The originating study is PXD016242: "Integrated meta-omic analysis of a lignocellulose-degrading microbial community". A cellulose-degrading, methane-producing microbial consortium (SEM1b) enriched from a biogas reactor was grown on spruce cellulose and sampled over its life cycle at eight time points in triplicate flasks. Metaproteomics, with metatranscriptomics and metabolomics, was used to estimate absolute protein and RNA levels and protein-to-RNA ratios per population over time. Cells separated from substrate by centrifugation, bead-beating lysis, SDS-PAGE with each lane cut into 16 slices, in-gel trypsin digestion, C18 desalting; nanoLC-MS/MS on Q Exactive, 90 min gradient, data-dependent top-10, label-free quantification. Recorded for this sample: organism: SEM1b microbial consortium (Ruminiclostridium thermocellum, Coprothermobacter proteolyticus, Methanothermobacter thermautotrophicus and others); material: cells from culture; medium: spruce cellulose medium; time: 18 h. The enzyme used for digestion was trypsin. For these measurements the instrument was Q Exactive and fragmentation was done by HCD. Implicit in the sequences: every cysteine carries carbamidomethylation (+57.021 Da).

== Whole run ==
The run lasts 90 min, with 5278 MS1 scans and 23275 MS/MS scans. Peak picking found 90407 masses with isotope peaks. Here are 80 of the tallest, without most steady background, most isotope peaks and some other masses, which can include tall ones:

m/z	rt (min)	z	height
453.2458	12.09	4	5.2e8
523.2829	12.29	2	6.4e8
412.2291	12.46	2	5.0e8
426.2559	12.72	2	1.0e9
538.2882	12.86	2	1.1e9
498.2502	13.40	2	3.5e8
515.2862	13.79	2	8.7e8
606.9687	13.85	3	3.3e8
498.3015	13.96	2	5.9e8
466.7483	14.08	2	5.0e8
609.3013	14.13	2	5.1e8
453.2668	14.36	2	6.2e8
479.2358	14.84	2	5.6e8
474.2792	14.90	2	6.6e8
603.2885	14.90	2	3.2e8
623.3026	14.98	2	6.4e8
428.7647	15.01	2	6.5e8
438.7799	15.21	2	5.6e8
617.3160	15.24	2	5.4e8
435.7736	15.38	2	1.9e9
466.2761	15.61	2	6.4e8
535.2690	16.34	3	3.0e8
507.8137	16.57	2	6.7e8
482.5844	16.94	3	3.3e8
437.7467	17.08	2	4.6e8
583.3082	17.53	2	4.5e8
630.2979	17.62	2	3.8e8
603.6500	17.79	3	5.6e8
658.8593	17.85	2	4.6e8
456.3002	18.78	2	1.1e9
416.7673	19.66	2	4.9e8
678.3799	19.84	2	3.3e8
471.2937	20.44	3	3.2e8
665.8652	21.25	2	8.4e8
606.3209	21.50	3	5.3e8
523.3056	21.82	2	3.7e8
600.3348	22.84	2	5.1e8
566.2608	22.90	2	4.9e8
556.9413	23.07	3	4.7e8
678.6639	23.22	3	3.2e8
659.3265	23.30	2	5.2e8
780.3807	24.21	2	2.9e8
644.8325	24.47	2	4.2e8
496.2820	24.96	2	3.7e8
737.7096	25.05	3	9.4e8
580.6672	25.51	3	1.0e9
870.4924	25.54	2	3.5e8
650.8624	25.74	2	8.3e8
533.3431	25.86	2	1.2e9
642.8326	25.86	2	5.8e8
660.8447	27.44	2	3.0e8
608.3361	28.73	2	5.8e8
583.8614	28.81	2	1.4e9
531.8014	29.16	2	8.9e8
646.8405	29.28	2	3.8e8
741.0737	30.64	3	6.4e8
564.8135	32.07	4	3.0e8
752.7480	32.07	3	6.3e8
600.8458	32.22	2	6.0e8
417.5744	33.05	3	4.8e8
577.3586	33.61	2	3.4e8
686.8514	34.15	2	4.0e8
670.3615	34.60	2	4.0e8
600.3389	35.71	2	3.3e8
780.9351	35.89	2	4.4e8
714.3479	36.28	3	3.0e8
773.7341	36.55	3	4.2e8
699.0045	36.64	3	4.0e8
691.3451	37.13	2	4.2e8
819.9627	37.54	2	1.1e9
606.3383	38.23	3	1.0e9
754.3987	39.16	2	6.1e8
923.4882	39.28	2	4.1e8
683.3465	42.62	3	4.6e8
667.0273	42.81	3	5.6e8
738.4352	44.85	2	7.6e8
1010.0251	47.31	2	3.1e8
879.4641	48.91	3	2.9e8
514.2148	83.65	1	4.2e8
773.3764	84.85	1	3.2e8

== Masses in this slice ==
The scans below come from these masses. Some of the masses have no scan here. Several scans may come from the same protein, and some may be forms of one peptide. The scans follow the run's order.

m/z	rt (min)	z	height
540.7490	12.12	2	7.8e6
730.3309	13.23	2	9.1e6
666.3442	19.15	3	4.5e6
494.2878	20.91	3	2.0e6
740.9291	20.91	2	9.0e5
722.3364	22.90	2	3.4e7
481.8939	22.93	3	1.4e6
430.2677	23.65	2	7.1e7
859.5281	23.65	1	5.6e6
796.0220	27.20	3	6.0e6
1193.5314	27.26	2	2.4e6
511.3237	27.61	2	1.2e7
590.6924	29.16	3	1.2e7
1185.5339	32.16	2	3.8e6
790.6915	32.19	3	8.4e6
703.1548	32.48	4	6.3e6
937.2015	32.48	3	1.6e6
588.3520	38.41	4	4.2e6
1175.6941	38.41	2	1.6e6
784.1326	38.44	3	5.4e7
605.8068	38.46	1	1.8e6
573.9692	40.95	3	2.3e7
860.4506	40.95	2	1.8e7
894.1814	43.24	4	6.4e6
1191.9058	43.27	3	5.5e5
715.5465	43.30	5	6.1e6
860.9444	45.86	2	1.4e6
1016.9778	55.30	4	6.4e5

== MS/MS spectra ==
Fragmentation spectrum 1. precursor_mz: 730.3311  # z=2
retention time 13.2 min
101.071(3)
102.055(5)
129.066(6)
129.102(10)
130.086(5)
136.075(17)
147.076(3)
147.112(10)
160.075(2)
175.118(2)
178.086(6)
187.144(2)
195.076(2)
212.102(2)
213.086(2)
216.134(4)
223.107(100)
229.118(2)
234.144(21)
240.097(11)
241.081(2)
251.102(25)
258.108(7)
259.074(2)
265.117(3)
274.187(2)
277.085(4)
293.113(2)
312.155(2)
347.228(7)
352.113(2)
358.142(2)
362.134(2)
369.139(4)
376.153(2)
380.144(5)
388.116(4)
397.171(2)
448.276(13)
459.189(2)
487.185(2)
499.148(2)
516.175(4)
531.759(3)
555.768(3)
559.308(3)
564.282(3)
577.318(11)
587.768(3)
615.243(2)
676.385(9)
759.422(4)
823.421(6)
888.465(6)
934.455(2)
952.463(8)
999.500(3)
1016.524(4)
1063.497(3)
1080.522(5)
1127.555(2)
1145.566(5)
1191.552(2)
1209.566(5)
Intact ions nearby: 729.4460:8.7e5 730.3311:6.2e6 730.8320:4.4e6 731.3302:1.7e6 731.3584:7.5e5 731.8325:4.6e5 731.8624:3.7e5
Peak assignments: {"147.112": "y1+ +K", "234.144": "y2+ +S", "347.228": "y3+ +L", "448.276": "y4+ +T", "577.318": "y5+ +E", "676.385": "y6+ +V", "823.421": "y7+ +M(+15.99)", "952.463": "y8+ +E", "1080.522": "y9+ +Q", "1209.566": "y10+ +E", "251.102": "b2+ +SY", "380.144": "b3+ +E", "129.102": "y1-H2O+", "130.086": "y1-NH3+", "216.134": "y2-H2O+", "559.308": "y5-H2O+", "759.422": "y7-CH4SO+", "888.465": "y8-CH4SO+", "934.455": "y8-H2O+", "1016.524": "y9-CH4SO+", "1063.497": "y9-NH3+", "531.759": "y9-H2O++", "1145.566": "y10-CH4SO+", "1191.552": "y10-H2O+", "362.134": "b3-H2O+", "223.107": "a2+", "229.118": "int(VE)", "240.097": "int(EQ-H2O)", "258.108": "int(EQ)", "259.074": "int(EM(+15.99)-H2O)", "265.117": "int(YE-CO)", "277.085": "int(EM(+15.99))", "293.113": "int(YE)", "358.142": "int(EM(+15.99)V-H2O)", "376.153": "int(EM(+15.99)V)", "101.071": "immonium Q", "102.055": "immonium E", "136.075": "immonium Y"}
Best candidate: SYEQEM(+15.99)VETLSK (99%)
Protein: Succinyl-diaminopimelate desuccinylase (COPRO5265_0246, B5Y767, Coprothermobacter proteolyticus)

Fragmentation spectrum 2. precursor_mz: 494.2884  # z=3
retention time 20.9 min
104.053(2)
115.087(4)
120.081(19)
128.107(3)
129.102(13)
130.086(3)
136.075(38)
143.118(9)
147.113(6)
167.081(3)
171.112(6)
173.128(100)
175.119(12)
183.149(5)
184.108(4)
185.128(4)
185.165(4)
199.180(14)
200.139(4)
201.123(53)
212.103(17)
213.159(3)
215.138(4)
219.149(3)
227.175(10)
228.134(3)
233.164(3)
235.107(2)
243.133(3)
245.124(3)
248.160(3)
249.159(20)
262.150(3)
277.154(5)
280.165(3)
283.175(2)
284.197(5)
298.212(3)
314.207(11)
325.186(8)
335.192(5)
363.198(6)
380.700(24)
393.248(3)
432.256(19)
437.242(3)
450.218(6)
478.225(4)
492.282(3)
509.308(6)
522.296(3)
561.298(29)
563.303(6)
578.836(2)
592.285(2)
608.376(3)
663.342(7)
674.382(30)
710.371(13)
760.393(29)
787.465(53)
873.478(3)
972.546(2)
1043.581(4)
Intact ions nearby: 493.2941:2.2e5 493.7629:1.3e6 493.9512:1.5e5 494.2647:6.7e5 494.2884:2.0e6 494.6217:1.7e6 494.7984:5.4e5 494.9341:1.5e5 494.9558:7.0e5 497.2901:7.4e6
Peak assignments: {"175.119": "y1+ +R", "262.150": "y2+ +S", "363.198": "y3+ +T", "478.225": "y4+ +D", "663.342": "y6+ +GK", "760.393": "y7+ +P", "380.700": "y7++", "873.478": "y8+ +L", "437.242": "y8++", "972.546": "y9+ +V", "1043.581": "y10+ +A", "522.296": "y10++", "578.836": "y11++ +L", "212.103": "b2+ +PN", "325.186": "b3+ +L", "509.308": "b5+ +LA", "608.376": "b6+ +V", "245.124": "y2-NH3+", "492.282": "b5-NH3+", "184.108": "a2+", "283.175": "int(PGK)", "284.197": "int(LAV)", "298.212": "int(LLA)"}
Best candidate: PNLLAVLPGKDTSR (99%)
Protein: Succinyl-diaminopimelate desuccinylase (COPRO5265_0246, B5Y767, Coprothermobacter proteolyticus)

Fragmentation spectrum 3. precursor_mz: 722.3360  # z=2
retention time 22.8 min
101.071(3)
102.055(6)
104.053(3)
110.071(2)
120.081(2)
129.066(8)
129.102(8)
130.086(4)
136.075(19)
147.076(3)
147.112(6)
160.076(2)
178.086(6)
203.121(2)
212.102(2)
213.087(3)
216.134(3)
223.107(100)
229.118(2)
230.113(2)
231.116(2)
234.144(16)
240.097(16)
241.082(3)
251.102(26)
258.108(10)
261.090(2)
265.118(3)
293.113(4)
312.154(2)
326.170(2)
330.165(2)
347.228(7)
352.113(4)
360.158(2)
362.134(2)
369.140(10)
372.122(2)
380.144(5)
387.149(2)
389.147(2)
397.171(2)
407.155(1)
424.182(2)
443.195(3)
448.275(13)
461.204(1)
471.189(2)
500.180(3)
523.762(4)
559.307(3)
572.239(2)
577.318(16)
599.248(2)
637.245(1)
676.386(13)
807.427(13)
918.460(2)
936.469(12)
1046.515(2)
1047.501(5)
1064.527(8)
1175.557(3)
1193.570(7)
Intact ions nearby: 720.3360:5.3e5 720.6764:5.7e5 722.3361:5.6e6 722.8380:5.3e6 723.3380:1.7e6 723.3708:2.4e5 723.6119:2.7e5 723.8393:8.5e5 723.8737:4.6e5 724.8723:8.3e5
Against scan 1, the neutral mass is about 15.99 Da lighter. The peaks in common include scan 1's b2+, b3+, y1+, y2+, y3+, y4+, y5+ and y6+. Shifted by that mass: scan 1's y7+ to 807.427, y8+ to 936.469, y9+ to 1064.527, y10+ to 1193.570.
Peak assignments: {"147.112": "y1+ +K", "234.144": "y2+ +S", "347.228": "y3+ +L", "448.275": "y4+ +T", "577.318": "y5+ +E", "676.386": "y6+ +V", "807.427": "y7+ +M", "936.469": "y8+ +E", "1064.527": "y9+ +Q", "1193.570": "y10+ +E", "251.102": "b2+ +SY", "380.144": "b3+ +E", "637.245": "b5+ +QE", "129.102": "y1-H2O+", "130.086": "y1-NH3+", "216.134": "y2-H2O+", "559.307": "y5-H2O+", "918.460": "y8-H2O+", "1046.515": "y9-H2O+", "1047.501": "y9-NH3+", "523.762": "y9-H2O++", "1175.557": "y10-H2O+", "362.134": "b3-H2O+", "223.107": "a2+", "203.121": "int(MV-CO)", "229.118": "int(VE)", "230.113": "int(EQ-CO)", "231.116": "int(MV)", "240.097": "int(EQ-H2O)", "258.108": "int(EQ)", "261.090": "int(EM)", "265.118": "int(YE-CO)", "293.113": "int(YE)", "312.154": "int(VET-H2O)", "330.165": "int(VET)", "360.158": "int(EMV)", "369.140": "int(EQE-H2O)", "387.149": "int(EQE)", "389.147": "int(QEM)", "461.204": "int(MVET)", "101.071": "immonium Q", "102.055": "immonium E", "104.053": "immonium M", "136.075": "immonium Y"}
Best candidate: SYEQEMVETLSK (99%)
Protein: Succinyl-diaminopimelate desuccinylase (COPRO5265_0246, B5Y767, Coprothermobacter proteolyticus)

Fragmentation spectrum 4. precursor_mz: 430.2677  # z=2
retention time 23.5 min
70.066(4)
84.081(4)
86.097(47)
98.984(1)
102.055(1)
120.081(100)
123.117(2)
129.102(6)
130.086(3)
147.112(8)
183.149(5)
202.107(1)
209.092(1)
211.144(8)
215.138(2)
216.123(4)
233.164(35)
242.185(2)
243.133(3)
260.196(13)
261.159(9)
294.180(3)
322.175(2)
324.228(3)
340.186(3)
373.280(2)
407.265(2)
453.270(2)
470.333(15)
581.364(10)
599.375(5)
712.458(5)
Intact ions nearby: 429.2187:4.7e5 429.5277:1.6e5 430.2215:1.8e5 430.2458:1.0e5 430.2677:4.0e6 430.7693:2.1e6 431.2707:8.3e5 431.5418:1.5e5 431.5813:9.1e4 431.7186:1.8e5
Peak assignments: {"147.112": "y1+ +K", "260.196": "y2+ +L", "373.280": "y3+ +I", "470.333": "y4+ +P", "599.375": "y5+ +E", "712.458": "y6+ +L", "261.159": "b2+ +FL", "129.102": "y1-H2O+", "130.086": "y1-NH3+", "242.185": "y2-H2O+", "581.364": "y5-H2O+", "233.164": "a2+", "183.149": "int(PI-CO)", "211.144": "int(PI)", "215.138": "int(LE-CO)", "243.133": "int(LE)", "322.175": "int(LEP-H2O)", "324.228": "int(PIL)", "340.186": "int(LEP)", "453.270": "int(LEPI)", "70.066": "immonium P", "84.081": "immonium K-NH3", "86.097": "immonium L/I", "102.055": "immonium E", "120.081": "immonium F"}
Best candidate: FLEPILK (99%)
Protein: Succinyl-diaminopimelate desuccinylase (COPRO5265_0246, B5Y767, Coprothermobacter proteolyticus)

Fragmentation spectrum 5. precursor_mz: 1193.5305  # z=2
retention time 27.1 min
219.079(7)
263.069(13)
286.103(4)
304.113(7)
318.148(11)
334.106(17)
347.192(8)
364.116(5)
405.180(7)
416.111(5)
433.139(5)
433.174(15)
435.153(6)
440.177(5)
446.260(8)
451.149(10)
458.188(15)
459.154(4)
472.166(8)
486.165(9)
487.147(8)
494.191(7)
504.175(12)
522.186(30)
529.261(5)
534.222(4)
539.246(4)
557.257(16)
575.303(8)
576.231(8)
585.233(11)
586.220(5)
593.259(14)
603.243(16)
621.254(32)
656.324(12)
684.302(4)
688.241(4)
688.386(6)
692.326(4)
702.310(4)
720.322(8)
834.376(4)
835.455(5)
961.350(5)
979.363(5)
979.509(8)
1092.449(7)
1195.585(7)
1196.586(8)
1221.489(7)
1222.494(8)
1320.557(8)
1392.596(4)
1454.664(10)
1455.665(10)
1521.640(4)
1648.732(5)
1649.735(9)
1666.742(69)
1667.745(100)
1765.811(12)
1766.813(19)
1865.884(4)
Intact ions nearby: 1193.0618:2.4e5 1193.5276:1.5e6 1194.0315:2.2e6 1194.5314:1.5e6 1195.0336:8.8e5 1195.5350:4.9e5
Peak assignments: {"347.192": "y3+ +AEK", "446.260": "y4+ +V", "575.303": "y5+ +E", "688.386": "y6+ +I", "835.455": "y7+ +F", "979.509": "y9+ +GS", "1195.585": "y11+ +SE", "1454.664": "y14+ +SGD", "1666.742": "y16+ +PD", "1765.811": "y17+ +V", "304.113": "b3+ +STD", "451.149": "b4+ +M(+15.99)", "522.186": "b5+ +A", "621.254": "b6+ +V", "720.322": "b7+ +V", "1648.732": "y16-H2O+", "286.103": "b3-H2O+", "433.139": "b4-H2O+", "458.188": "b5-CH4SO+", "504.175": "b5-H2O+", "557.257": "b6-CH4SO+", "603.243": "b6-H2O+", "656.324": "b7-CH4SO+", "702.310": "b7-H2O+", "494.191": "a5+", "593.259": "a6+", "692.326": "a7+", "318.148": "int(M(+15.99)AV)", "334.106": "int(DM(+15.99)A)", "364.116": "int(TDM(+15.99))", "433.174": "int(DM(+15.99)AV)", "435.153": "int(TDM(+15.99)A)", "472.166": "int(PDSGD)", "1196.586": "y11+ M+1", "1455.665": "y14+ M+1", "1649.735": "y16-H2O+ M+1", "1667.745": "y16+ M+1", "1766.813": "y17+ M+1"}
Best candidate: STDM(+15.99)AVVPDSGDSEGSFIEVAEK (99%)
Protein: Succinyl-diaminopimelate desuccinylase (COPRO5265_0246, B5Y767, Coprothermobacter proteolyticus)

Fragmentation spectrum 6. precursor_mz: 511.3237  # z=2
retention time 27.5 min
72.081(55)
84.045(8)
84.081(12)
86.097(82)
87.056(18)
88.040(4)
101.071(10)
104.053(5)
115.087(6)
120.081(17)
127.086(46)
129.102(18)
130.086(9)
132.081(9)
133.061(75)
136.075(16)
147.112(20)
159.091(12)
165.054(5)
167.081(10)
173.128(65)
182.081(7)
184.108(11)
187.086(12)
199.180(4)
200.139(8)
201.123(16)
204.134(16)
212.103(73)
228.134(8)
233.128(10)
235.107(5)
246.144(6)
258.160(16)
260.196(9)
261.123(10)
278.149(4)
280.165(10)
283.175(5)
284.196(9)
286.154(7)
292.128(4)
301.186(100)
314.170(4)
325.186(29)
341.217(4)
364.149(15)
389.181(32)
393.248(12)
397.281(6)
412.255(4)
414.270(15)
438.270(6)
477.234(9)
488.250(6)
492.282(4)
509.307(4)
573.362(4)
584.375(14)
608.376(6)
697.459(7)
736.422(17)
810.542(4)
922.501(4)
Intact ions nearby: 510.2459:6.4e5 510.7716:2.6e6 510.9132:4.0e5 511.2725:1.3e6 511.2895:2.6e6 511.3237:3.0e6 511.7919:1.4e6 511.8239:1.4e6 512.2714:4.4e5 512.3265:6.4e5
Against scan 2, the neutral mass is about 459.21 Da lighter. Recurring here: that scan's b2+, b3+, b5+ and b6+. Moved by the same mass: that scan's y6+ to 204.134 (y2+ here), y7+ to 301.186 (y3+ here), y8+ to 414.270 (y4+ here), y10+ to 584.375 (y6+ here).
Peak assignments: {"147.112": "y1+ +K", "204.134": "y2+ +G", "301.186": "y3+ +P", "414.270": "y4+ +L", "584.375": "y6+ +AV", "697.459": "y7+ +L", "810.542": "y8+ +L", "212.103": "b2+ +PN", "325.186": "b3+ +L", "438.270": "b4+ +L", "509.307": "b5+ +A", "608.376": "b6+ +V", "129.102": "y1-H2O+", "130.086": "y1-NH3+", "283.175": "y3-H2O+", "492.282": "b5-NH3+", "184.108": "a2+", "200.139": "int(NL-CO)", "228.134": "int(NL)", "284.196": "int(LAV)", "341.217": "int(NLL)", "397.281": "int(LLAV)", "412.255": "int(NLLA)", "72.081": "immonium V", "84.081": "immonium K-NH3", "86.097": "immonium L/I", "87.056": "immonium N"}
Best candidate: PNLLAVLPGK (99%)
Protein: Succinyl-diaminopimelate desuccinylase (COPRO5265_0246, B5Y767, Coprothermobacter proteolyticus)

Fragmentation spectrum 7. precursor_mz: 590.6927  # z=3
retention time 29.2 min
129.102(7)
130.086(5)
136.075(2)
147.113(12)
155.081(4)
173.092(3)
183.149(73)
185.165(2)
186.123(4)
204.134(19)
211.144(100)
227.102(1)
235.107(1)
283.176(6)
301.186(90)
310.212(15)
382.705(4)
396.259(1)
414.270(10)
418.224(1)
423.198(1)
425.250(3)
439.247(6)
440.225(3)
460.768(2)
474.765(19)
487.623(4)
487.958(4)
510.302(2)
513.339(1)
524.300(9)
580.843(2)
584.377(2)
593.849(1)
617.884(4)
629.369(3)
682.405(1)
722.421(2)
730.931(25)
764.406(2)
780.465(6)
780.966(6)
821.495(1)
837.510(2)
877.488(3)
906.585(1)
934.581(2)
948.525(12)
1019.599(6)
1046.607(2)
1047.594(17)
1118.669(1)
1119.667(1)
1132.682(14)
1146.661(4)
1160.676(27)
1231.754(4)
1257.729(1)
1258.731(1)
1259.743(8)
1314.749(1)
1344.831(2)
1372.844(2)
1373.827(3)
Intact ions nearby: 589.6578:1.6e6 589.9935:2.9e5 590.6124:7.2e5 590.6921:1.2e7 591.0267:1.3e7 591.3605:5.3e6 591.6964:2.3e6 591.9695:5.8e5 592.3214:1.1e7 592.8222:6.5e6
Compared with scan 6, this peptide measures about 748.42 Da heavier. Recurring here: scan 6's y1+, y2+, y3+, y4+ and y6+. Shifted by that mass: that scan's b5+ to 1257.729 (b12+ here).
Peak assignments: {"147.113": "y1+ +K", "204.134": "y2+ +G", "301.186": "y3+ +P", "414.270": "y4+ +L", "513.339": "y5+ +V", "584.377": "y6+ +A", "617.884": "y12++", "682.405": "y13++ +E", "730.931": "y14++ +P", "487.623": "y14+++", "780.465": "y15++ +V", "211.144": "b2+ +PL", "310.212": "b3+ +V", "593.849": "b11++", "1257.729": "b12+ +A", "629.369": "b12++", "129.102": "y1-H2O+", "130.086": "y1-NH3+", "186.123": "y2-H2O+", "283.176": "y3-H2O+", "396.259": "y4-H2O+", "722.421": "y14-NH3++", "183.149": "a2+", "155.081": "int(PG)", "227.102": "int(PE)", "440.225": "int(PEGR)", "487.958": "y14+++ M+1", "780.966": "y15++ M+1", "1258.731": "b12+ M+1"}
Best candidate: PLVPEGRPNLLAVLPGK (99%)
Protein: Succinyl-diaminopimelate desuccinylase (COPRO5265_0246, B5Y767, Coprothermobacter proteolyticus)

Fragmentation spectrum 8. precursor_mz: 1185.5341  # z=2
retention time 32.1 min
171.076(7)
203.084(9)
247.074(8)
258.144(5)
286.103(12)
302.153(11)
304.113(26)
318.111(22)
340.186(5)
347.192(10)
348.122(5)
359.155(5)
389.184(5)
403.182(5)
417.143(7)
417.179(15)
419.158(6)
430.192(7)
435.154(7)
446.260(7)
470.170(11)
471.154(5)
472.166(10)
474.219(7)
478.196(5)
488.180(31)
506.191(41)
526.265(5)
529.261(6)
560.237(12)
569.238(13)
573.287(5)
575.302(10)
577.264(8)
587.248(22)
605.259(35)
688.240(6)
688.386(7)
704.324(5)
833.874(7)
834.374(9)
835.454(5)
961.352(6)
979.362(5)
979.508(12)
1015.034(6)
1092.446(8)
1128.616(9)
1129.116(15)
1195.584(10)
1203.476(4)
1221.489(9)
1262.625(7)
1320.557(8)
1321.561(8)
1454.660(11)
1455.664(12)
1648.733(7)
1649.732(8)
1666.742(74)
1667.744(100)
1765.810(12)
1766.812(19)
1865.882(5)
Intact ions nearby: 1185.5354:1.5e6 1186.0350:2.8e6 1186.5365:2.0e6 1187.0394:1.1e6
Against scan 5, the neutral mass is about 15.99 Da lighter. The peaks in common include that scan's y5+, y6+, y7+, y9+, y11+, y14+, y16+ and y17+. Shifted by that mass: scan 5's b4+ to 435.154, b5+ to 506.191, b6+ to 605.259, b7+ to 704.324.
Peak assignments: {"347.192": "y3+ +AEK", "446.260": "y4+ +V", "575.302": "y5+ +E", "688.386": "y6+ +I", "835.454": "y7+ +F", "979.508": "y9+ +GS", "1195.584": "y11+ +SE", "1454.660": "y14+ +SGD", "1666.742": "y16+ +PD", "833.874": "y16++", "1765.810": "y17+ +V", "304.113": "b3+ +STD", "435.154": "b4+ +M", "506.191": "b5+ +A", "605.259": "b6+ +V", "704.324": "b7+ +V", "258.144": "y2-H2O+", "1648.733": "y16-H2O+", "171.076": "b2-H2O+", "286.103": "b3-H2O+", "417.143": "b4-H2O+", "488.180": "b5-H2O+", "587.248": "b6-H2O+", "478.196": "a5+", "577.264": "a6+", "203.084": "int(MA)", "247.074": "int(DM)", "302.153": "int(MAV)", "318.111": "int(DMA)", "348.122": "int(TDM)", "417.179": "int(DMAV)", "419.158": "int(TDMA)", "472.166": "int(PDSGD)", "834.374": "y16++ M+1", "1455.664": "y14+ M+1", "1649.732": "y16-H2O+ M+1", "1667.744": "y16+ M+1", "1766.812": "y17+ M+1"}
Best candidate: STDMAVVPDSGDSEGSFIEVAEK (99%)
Protein: Succinyl-diaminopimelate desuccinylase (COPRO5265_0246, B5Y767, Coprothermobacter proteolyticus)

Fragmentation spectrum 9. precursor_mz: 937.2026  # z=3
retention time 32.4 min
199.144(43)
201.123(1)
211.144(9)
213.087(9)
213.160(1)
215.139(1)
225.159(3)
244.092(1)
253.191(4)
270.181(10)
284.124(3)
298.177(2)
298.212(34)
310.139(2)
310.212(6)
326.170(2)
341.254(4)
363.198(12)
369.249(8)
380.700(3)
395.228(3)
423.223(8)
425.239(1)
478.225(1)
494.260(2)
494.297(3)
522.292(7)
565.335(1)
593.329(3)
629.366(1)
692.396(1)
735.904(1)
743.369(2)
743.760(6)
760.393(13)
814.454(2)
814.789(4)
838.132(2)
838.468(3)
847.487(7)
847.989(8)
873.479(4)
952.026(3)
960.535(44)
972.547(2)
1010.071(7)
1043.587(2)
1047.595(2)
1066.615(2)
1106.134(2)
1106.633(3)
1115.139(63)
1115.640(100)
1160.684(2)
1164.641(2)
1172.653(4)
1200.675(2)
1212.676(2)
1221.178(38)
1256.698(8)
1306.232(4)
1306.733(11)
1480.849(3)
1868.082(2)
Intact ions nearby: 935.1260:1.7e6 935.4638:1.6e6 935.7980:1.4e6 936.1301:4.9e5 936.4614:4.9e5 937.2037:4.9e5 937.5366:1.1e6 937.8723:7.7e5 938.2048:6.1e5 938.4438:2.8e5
Relative to scan 2, this peptide measures about 1328.74 Da heavier. Shared peaks include scan 2's y3+, y4+, y7+, y7++, y8+, y9+, y10+ and y10++.
Peak assignments: {"363.198": "y3+ +TSR", "478.225": "y4+ +D", "760.393": "y7+ +PGK", "380.700": "y7++", "873.479": "y8+ +L", "972.547": "y9+ +V", "1043.587": "y10+ +A", "522.292": "y10++", "692.396": "y13++ +NLL", "1480.849": "y14+ +P", "847.487": "y16++ +GR", "960.535": "y18++ +PE", "1010.071": "y19++ +V", "1066.615": "y20++ +L", "1115.139": "y21++ +P", "1172.653": "y22++ +D", "1221.178": "y23++ +P", "1256.698": "y24++ +A", "838.132": "y24+++", "1306.232": "y25++ +V", "199.144": "b2+ +VV", "298.212": "b3+ +V", "369.249": "b4+ +A", "743.369": "y7-NH3+", "952.026": "y18-NH3++", "1106.134": "y21-H2O++", "1106.633": "y21-NH3++", "1212.676": "y23-NH3++", "341.254": "a4+", "211.144": "int(PL)", "213.087": "int(PD)", "213.160": "int(LV)", "270.181": "int(VVA)", "284.124": "int(APD)", "310.139": "int(PDP)", "310.212": "int(PLV)", "326.170": "int(DPL)", "423.223": "int(PDPL)", "425.239": "int(DPLV)", "593.329": "int(PLVPEG)", "838.468": "y24+++ M+1", "847.989": "y16++ M+1", "1115.640": "y21++ M+1", "1306.733": "y25++ M+1"}
Best candidate: VVVAPDPLVPEGRPNLLAVLPGKDTSR (99%)
Protein: Succinyl-diaminopimelate desuccinylase (COPRO5265_0246, B5Y767, Coprothermobacter proteolyticus)

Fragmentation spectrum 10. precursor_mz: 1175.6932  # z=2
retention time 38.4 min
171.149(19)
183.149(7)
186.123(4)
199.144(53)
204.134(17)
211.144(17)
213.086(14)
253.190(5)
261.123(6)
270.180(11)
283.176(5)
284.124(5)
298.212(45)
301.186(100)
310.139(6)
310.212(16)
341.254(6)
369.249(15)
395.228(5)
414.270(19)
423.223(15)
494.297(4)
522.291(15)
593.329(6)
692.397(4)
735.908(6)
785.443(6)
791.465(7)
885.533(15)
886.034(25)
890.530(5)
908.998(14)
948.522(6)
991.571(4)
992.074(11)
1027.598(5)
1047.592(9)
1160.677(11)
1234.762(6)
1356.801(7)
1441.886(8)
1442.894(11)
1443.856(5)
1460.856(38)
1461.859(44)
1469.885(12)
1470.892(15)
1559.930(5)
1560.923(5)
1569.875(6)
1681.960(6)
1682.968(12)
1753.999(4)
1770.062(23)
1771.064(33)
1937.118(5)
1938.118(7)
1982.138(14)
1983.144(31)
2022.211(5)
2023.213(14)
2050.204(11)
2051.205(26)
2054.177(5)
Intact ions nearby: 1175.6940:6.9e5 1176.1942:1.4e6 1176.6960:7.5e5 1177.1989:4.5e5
Relative to scan 9, this peptide measures about 459.21 Da lighter. Shared peaks include scan 9's b2+, b3+ and b4+. Moved by the same mass, divided by the ion's charge: scan 9's y7+ to 301.186 (y3+ here), y8+ to 414.270 (y4+ here), y21++ to 885.533 (y17++ here), y23++ to 991.571 (y19++ here).
Peak assignments: {"204.134": "y2+ +GK", "301.186": "y3+ +P", "414.270": "y4+ +L", "1234.762": "y12+", "1460.856": "y14+ +PE", "1559.930": "y15+ +V", "1770.062": "y17+ +PL", "885.533": "y17++", "1982.138": "y19+ +PD", "991.571": "y19++", "199.144": "b2+ +VV", "298.212": "b3+ +V", "369.249": "b4+ +A", "791.465": "b8+", "890.530": "b9+ +V", "1937.118": "b19+", "2050.204": "b20+ +L", "186.123": "y2-H2O+", "283.176": "y3-H2O+", "171.149": "a2+", "341.254": "a4+", "2022.211": "a20+", "183.149": "int(PL-CO)", "211.144": "int(PL)", "213.086": "int(PD)", "270.180": "int(VVA)", "284.124": "int(APD)", "310.139": "int(PDP)", "310.212": "int(PLV)", "423.223": "int(PDPL)", "522.291": "int(PDPLV)", "593.329": "int(PLVPEG)", "886.034": "y17++ M+1", "1461.859": "y14+ M+1", "1560.923": "y15+ M+1", "1771.064": "y17+ M+1", "1938.118": "b19+ M+1", "1983.144": "y19+ M+1", "2051.205": "b20+ M+1"}
Best candidate: VVVAPDPLVPEGRPNLLAVLPGK (90%)
Protein: Succinyl-diaminopimelate desuccinylase (COPRO5265_0246, B5Y767, Coprothermobacter proteolyticus)

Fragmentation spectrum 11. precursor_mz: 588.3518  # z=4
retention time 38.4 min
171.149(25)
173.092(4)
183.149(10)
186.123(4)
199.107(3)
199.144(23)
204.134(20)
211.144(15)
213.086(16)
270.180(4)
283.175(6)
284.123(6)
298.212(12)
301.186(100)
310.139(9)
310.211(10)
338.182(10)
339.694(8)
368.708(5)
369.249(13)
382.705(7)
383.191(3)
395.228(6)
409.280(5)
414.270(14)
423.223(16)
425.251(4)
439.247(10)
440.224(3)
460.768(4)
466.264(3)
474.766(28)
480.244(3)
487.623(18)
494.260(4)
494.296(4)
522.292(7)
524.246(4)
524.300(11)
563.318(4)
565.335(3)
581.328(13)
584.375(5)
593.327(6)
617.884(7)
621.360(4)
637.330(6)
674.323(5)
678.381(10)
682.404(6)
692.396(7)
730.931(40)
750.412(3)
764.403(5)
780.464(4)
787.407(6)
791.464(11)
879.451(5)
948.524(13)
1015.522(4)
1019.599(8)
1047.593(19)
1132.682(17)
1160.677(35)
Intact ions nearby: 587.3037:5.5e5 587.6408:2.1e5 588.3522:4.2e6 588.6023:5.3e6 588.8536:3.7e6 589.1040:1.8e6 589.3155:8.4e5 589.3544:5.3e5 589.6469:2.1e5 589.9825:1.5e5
The same neutral mass as scan 10, at another charge and at about the same time. Recurring here: that scan's b2+, b3+, b4+, b8+, y2+, y3+ and y4+.
Peak assignments: {"204.134": "y2+ +GK", "301.186": "y3+ +P", "414.270": "y4+ +L", "584.375": "y6+ +AV", "617.884": "y12++", "682.404": "y13++ +E", "730.931": "y14++ +P", "487.623": "y14+++", "780.464": "y15++ +V", "199.144": "b2+ +VV", "298.212": "b3+ +V", "369.249": "b4+ +A", "581.328": "b6+ +PD", "678.381": "b7+ +P", "791.464": "b8+ +L", "186.123": "y2-H2O+", "283.175": "y3-H2O+", "563.318": "b6-H2O+", "171.149": "a2+", "183.149": "int(PL-CO)", "211.144": "int(PL)", "213.086": "int(PD)", "270.180": "int(VVA)", "284.123": "int(APD)", "310.139": "int(PDP)", "310.211": "int(PLV)", "383.191": "int(VAPD)", "423.223": "int(PDPL)", "440.224": "int(PEGR)", "522.292": "int(PDPLV)", "593.327": "int(PLVPEG)"}
Best candidate: VVVAPDPLVPEGRPNLLAVLPGK (99%)
Protein: Succinyl-diaminopimelate desuccinylase (COPRO5265_0246, B5Y767, Coprothermobacter proteolyticus)

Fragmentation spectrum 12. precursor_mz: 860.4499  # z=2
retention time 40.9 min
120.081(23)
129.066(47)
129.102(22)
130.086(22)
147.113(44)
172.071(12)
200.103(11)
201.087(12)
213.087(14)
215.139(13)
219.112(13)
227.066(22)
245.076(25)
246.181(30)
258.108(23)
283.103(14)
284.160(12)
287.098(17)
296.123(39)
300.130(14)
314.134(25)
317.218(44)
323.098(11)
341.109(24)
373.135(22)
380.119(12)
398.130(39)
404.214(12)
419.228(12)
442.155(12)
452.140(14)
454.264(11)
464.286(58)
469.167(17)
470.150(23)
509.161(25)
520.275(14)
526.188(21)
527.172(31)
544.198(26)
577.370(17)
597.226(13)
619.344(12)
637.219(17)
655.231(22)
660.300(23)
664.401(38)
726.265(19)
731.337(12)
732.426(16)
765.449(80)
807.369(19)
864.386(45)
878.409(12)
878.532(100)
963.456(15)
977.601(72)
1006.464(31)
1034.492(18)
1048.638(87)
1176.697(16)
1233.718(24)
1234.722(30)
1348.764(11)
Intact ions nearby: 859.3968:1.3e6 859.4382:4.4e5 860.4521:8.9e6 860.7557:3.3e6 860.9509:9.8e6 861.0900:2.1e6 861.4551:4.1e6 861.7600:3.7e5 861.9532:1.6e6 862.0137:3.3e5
Peak assignments: {"147.113": "y1+ +K", "246.181": "y2+ +V", "317.218": "y3+ +A", "464.286": "y4+ +F", "577.370": "y5+ +L", "664.401": "y6+ +S", "765.449": "y7+ +T", "878.532": "y8+ +I", "977.601": "y9+ +V", "1048.638": "y10+ +A", "1176.697": "y11+ +Q", "1233.718": "y12+ +G", "129.066": "b2+ +GA", "258.108": "b3+ +E", "373.135": "b4+ +D", "544.198": "b6+ +NG", "129.102": "y1-H2O+", "130.086": "y1-NH3+", "469.167": "b5-H2O+", "470.150": "b5-NH3+", "526.188": "b6-H2O+", "527.172": "b6-NH3+", "655.231": "b7-NH3+", "726.265": "b8-NH3+", "172.071": "int(NG)", "201.087": "int(AE)", "215.139": "int(IT)", "219.112": "int(FA)", "227.066": "int(ED-H2O)", "245.076": "int(ED)", "287.098": "int(DNG)", "300.130": "int(NGQ)", "419.228": "int(SLFA)", "120.081": "immonium F", "1234.722": "y12+ M+1"}
Best candidate: GAEDNGQAVITSLFAVK (99%)
Protein: Succinyl-diaminopimelate desuccinylase (COPRO5265_0246, B5Y767, Coprothermobacter proteolyticus)
Likely interfering peptide: AGAAEM(+15.99)LAFQPDTIIAVGGGSAMDAAK (3+), giving b3+ 200.103, y4+ 404.214, b7+ 660.300, b8+ 731.337, y9+ 807.369, y10+ 864.386, b9+ 878.409, y11+ 963.456, b10+ 1006.464, y12+ 1034.492

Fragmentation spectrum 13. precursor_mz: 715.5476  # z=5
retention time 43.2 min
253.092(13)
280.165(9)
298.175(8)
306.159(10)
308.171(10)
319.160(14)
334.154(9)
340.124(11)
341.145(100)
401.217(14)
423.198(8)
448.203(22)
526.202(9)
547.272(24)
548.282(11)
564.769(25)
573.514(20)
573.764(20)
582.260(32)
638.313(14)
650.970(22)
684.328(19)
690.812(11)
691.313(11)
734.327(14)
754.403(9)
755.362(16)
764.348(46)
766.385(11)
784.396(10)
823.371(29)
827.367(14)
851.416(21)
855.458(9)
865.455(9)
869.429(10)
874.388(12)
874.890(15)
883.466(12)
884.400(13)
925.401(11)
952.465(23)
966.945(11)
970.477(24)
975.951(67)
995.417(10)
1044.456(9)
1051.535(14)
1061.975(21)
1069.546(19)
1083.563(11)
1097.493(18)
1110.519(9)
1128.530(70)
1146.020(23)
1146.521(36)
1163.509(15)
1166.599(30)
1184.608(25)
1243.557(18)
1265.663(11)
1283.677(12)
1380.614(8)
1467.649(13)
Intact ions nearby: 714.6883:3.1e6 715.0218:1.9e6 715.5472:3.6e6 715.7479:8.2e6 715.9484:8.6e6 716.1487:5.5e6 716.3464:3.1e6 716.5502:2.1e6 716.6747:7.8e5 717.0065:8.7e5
Peak assignments: {"319.160": "y3+ +DGK", "448.203": "y4+ +E", "547.272": "y5+ +V", "684.328": "y6+ +H", "755.362": "y7+ +A", "1128.530": "y10+ +PFE", "564.769": "y10++", "1243.557": "y11+ +D", "1380.614": "y12+ +H", "690.812": "y12++", "1467.649": "y13+ +S", "734.327": "y13++", "827.367": "y14++ +W", "975.951": "y17++ +PSL", "650.970": "y17+++", "1061.975": "y19++ +GD", "1097.493": "y20++ +A", "1146.020": "y21++ +P", "764.348": "y21+++", "401.217": "b3+ +TLW", "548.282": "b4+ +F", "1083.563": "b9+", "1184.608": "b10+ +T", "1283.677": "b11+ +V", "334.154": "y6-NH3++", "1110.519": "y10-H2O+", "966.945": "y17-H2O++", "1166.599": "b10-H2O+", "1265.663": "b11-H2O+", "253.092": "int(HD)", "280.165": "int(TVP-H2O)", "298.175": "int(TVP)", "308.171": "int(IGH)", "340.124": "int(SHD)", "341.145": "int(PAGD)", "423.198": "int(GHLD)", "526.202": "int(WSHD)", "691.313": "y12++ M+1", "1146.521": "y21++ M+1"}
Best candidate: TLWFIGHLDTVPAGDPSLWSHDPFEAHVEDGK (98%)
Protein: Succinyl-diaminopimelate desuccinylase (COPRO5265_0246, B5Y767, Coprothermobacter proteolyticus)

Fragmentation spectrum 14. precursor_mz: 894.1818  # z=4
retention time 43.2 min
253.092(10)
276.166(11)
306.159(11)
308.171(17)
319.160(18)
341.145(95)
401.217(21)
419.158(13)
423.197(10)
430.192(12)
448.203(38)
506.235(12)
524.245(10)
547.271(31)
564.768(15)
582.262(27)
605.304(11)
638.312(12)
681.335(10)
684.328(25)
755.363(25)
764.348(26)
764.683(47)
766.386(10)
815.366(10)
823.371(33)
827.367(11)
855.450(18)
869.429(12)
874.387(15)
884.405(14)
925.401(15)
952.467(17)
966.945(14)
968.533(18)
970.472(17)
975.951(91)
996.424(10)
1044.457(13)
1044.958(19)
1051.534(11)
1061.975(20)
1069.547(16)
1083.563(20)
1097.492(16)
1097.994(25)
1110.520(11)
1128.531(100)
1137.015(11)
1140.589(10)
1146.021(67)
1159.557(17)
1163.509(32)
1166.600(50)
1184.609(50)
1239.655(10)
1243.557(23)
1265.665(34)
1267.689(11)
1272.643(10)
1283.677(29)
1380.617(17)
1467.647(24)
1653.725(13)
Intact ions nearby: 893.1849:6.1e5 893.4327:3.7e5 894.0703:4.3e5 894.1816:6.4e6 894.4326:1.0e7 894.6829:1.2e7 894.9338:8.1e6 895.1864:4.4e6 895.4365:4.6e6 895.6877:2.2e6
Same neutral mass as scan 13, in a different charge state and at about the same time. The peaks in common include scan 13's y12+, y13+, y14++, y17++, y19++, y20++, y21++ and y21+++.
Peak assignments: {"319.160": "y3+ +DGK", "448.203": "y4+ +E", "547.271": "y5+ +V", "684.328": "y6+ +H", "755.363": "y7+ +A", "884.405": "y8+ +E", "1128.531": "y10+ +PF", "564.768": "y10++", "1243.557": "y11+ +D", "1380.617": "y12+ +H", "1467.647": "y13+ +S", "1653.725": "y14+ +W", "827.367": "y14++", "975.951": "y17++ +PSL", "1061.975": "y19++ +GD", "1097.492": "y20++ +A", "1146.021": "y21++ +P", "764.348": "y21+++", "401.217": "b3+ +TLW", "855.450": "b7+", "968.533": "b8+ +L", "1083.563": "b9+ +D", "1184.609": "b10+ +T", "1283.677": "b11+ +V", "430.192": "y4-H2O+", "1110.520": "y10-H2O+", "966.945": "y17-H2O++", "1137.015": "y21-H2O++", "1166.600": "b10-H2O+", "1265.665": "b11-H2O+", "253.092": "int(HD)", "308.171": "int(IGH)", "341.145": "int(PAGD)", "423.197": "int(GHLD)", "582.262": "int(PFEAH)", "681.335": "int(PFEAHV)", "764.683": "y21+++ M+1", "1097.994": "y20++ M+1"}
Best candidate: TLWFIGHLDTVPAGDPSLWSHDPFEAHVEDGK (99%)
Protein: Succinyl-diaminopimelate desuccinylase (COPRO5265_0246, B5Y767, Coprothermobacter proteolyticus)

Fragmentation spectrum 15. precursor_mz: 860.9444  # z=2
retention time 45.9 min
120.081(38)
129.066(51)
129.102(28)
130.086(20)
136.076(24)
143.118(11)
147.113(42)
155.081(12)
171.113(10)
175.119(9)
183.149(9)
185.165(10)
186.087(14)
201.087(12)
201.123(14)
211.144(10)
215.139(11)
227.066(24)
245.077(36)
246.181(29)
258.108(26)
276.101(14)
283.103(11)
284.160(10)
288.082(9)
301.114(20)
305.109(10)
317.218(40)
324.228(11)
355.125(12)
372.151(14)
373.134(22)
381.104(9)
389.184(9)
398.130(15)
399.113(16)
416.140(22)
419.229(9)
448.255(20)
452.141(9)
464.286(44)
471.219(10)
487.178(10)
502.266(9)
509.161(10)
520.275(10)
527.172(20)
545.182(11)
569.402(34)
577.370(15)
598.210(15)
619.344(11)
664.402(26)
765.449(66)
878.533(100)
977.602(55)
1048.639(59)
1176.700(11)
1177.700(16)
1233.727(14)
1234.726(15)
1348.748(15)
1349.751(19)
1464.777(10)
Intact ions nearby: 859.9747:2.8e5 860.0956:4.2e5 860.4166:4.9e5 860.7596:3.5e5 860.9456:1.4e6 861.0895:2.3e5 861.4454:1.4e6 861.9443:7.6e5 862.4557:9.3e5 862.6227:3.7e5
Relative to scan 12, this peptide measures about 0.99 Da heavier. The peaks in common include scan 12's y5+, y6+, y7+, y8+, y9+, y10+, y11+ and y12+. Shifted by that mass: scan 12's b6+ to 545.182.
Peak assignments: {"147.113": "y1+ +K", "246.181": "y2+ +V", "317.218": "y3+ +A", "464.286": "y4+ +F", "577.370": "y5+ +L", "664.402": "y6+ +S", "765.449": "y7+ +T", "878.533": "y8+ +I", "977.602": "y9+ +V", "1048.639": "y10+ +A", "1176.700": "y11+ +Q", "1233.727": "y12+ +G", "1348.748": "y13+ +N(+0.98)", "129.066": "b2+ +GA", "258.108": "b3+ +E", "373.134": "b4+ +D", "545.182": "b6+ +N(+0.98)G", "129.102": "y1-H2O+", "130.086": "y1-NH3+", "355.125": "b4-H2O+", "527.172": "b6-H2O+", "143.118": "int(AV-CO)", "171.113": "int(AV)", "186.087": "int(GQ)", "201.087": "int(AE)", "201.123": "int(SL)", "215.139": "int(IT)", "227.066": "int(ED-H2O)", "245.077": "int(ED)", "288.082": "int(DN(+0.98)G)", "301.114": "int(N(+0.98)GQ)", "372.151": "int(N(+0.98)GQA)", "416.140": "int(DN(+0.98)GQ)", "419.229": "int(SLFA)", "120.081": "immonium F", "1234.726": "y12+ M+1", "1349.751": "y13+ M+1"}
Best candidate: GAEDN(+0.98)GQAVITSLFAVK (90%) / GAEDNGQAVITSLFAVK selected as M+1 (10%)
Protein: Succinyl-diaminopimelate desuccinylase (COPRO5265_0246, B5Y767, Coprothermobacter proteolyticus)

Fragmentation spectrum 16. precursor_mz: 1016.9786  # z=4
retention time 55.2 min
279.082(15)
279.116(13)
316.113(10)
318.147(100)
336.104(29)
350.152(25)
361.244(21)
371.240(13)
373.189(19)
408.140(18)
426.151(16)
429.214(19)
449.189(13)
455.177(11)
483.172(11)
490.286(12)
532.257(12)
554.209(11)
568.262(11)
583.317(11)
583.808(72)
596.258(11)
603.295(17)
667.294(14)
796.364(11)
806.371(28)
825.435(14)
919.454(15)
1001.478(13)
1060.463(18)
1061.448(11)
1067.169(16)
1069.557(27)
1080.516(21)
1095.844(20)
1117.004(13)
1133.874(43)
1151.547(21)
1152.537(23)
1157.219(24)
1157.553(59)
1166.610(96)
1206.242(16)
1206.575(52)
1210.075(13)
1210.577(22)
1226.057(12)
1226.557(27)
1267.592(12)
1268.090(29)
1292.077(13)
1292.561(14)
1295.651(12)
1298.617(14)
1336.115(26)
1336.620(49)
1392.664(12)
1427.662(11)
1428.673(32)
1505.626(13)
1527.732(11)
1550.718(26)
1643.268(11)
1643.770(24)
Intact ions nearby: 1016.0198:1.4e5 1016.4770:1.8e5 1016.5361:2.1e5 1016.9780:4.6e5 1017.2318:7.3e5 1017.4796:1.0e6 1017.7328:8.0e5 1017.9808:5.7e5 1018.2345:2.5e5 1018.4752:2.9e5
Peak assignments: {"361.244": "y3+ +ITK", "490.286": "y4+ +E", "825.435": "y7+ +STF", "1069.557": "y9+ +PF", "1166.610": "y10+ +P", "583.808": "y10++", "1295.651": "y11+ +E", "1210.075": "y20++", "1267.592": "y21++ +D", "1336.115": "y22++ +H", "1392.664": "y23++ +L", "1643.268": "y28++", "1095.844": "y28+++", "1157.219": "y30+++ +AL", "1206.242": "y31+++ +F", "318.147": "b3+ +IGM(+15.99)", "449.189": "b4+ +M", "596.258": "b5+ +F", "667.294": "b6+ +A", "532.257": "b5-CH4SO+", "603.295": "b6-CH4SO+", "568.262": "a5+", "316.113": "int(DEA)", "336.104": "int(GM(+15.99)M)", "350.152": "int(MFA)", "426.151": "int(M(+15.99)MF)", "429.214": "int(PPFS)", "483.172": "int(GM(+15.99)MF)", "1157.553": "y30+++ M+1", "1206.575": "y31+++ M+1", "1210.577": "y20++ M+1", "1268.090": "y21++ M+1", "1336.620": "y22++ M+1", "1643.770": "y28++ M+1"}
Best candidate: IGM(+15.99)MFALSVDEALHDNFSDRDELFEPPFSTFEITK (80%) / IGMM(+15.99)FALSVDEALHDNFSDRDELFEPPFSTFEITK (5%)
Protein: Succinyl-diaminopimelate desuccinylase (COPRO5265_0246, B5Y767, Coprothermobacter proteolyticus)

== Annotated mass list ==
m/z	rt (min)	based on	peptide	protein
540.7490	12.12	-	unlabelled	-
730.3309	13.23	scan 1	SYEQEM(+15.99)VETLSK	Succinyl-diaminopimelate desuccinylase (B5Y767)
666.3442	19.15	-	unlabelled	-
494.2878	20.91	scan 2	PNLLAVLPGKDTSR	Succinyl-diaminopimelate desuccinylase (B5Y767)
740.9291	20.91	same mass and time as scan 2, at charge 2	PNLLAVLPGKDTSR	Succinyl-diaminopimelate desuccinylase (B5Y767)
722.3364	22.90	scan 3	SYEQEMVETLSK	Succinyl-diaminopimelate desuccinylase (B5Y767)
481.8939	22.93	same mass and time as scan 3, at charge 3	SYEQEMVETLSK	Succinyl-diaminopimelate desuccinylase (B5Y767)
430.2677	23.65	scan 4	FLEPILK	Succinyl-diaminopimelate desuccinylase (B5Y767)
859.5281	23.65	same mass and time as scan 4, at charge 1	FLEPILK	Succinyl-diaminopimelate desuccinylase (B5Y767)
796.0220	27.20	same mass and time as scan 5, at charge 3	STDM(+15.99)AVVPDSGDSEGSFIEVAEK	Succinyl-diaminopimelate desuccinylase (B5Y767)
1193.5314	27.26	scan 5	STDM(+15.99)AVVPDSGDSEGSFIEVAEK	Succinyl-diaminopimelate desuccinylase (B5Y767)
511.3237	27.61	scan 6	PNLLAVLPGK	Succinyl-diaminopimelate desuccinylase (B5Y767)
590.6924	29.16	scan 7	PLVPEGRPNLLAVLPGK	Succinyl-diaminopimelate desuccinylase (B5Y767)
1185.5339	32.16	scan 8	STDMAVVPDSGDSEGSFIEVAEK	Succinyl-diaminopimelate desuccinylase (B5Y767)
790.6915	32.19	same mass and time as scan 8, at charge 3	STDMAVVPDSGDSEGSFIEVAEK	Succinyl-diaminopimelate desuccinylase (B5Y767)
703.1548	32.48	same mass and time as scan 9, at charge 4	VVVAPDPLVPEGRPNLLAVLPGKDTSR	Succinyl-diaminopimelate desuccinylase (B5Y767)
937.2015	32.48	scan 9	VVVAPDPLVPEGRPNLLAVLPGKDTSR	Succinyl-diaminopimelate desuccinylase (B5Y767)
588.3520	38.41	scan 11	VVVAPDPLVPEGRPNLLAVLPGK	Succinyl-diaminopimelate desuccinylase (B5Y767)
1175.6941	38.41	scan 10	VVVAPDPLVPEGRPNLLAVLPGK	Succinyl-diaminopimelate desuccinylase (B5Y767)
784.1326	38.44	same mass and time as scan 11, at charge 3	VVVAPDPLVPEGRPNLLAVLPGK	Succinyl-diaminopimelate desuccinylase (B5Y767)
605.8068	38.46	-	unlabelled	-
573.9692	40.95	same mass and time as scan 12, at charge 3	GAEDNGQAVITSLFAVK	Succinyl-diaminopimelate desuccinylase (B5Y767)
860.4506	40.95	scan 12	GAEDNGQAVITSLFAVK	Succinyl-diaminopimelate desuccinylase (B5Y767)
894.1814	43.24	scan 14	TLWFIGHLDTVPAGDPSLWSHDPFEAHVEDGK	Succinyl-diaminopimelate desuccinylase (B5Y767)
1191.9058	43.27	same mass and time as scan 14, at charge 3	TLWFIGHLDTVPAGDPSLWSHDPFEAHVEDGK	Succinyl-diaminopimelate desuccinylase (B5Y767)
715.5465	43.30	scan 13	TLWFIGHLDTVPAGDPSLWSHDPFEAHVEDGK	Succinyl-diaminopimelate desuccinylase (B5Y767)
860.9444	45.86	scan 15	GAEDN(+0.98)GQAVITSLFAVK (modification uncertain)	Succinyl-diaminopimelate desuccinylase (B5Y767)
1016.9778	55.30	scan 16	IGM(+15.99)MFALSVDEALHDNFSDRDELFEPPFSTFEITK (site uncertain)	Succinyl-diaminopimelate desuccinylase (B5Y767)

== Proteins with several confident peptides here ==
- Scans 1, 2, 3, 4, 5, 6, 7, 8, 9, 10, 11, 12, 13, 14, 15 and 16: 11 peptides of Succinyl-diaminopimelate desuccinylase (COPRO5265_0246, B5Y767, Coprothermobacter proteolyticus). These scans cover residues 10-21, 44-50, 58-116, 121-137, 177-199 and 227-261 of its 406 residues.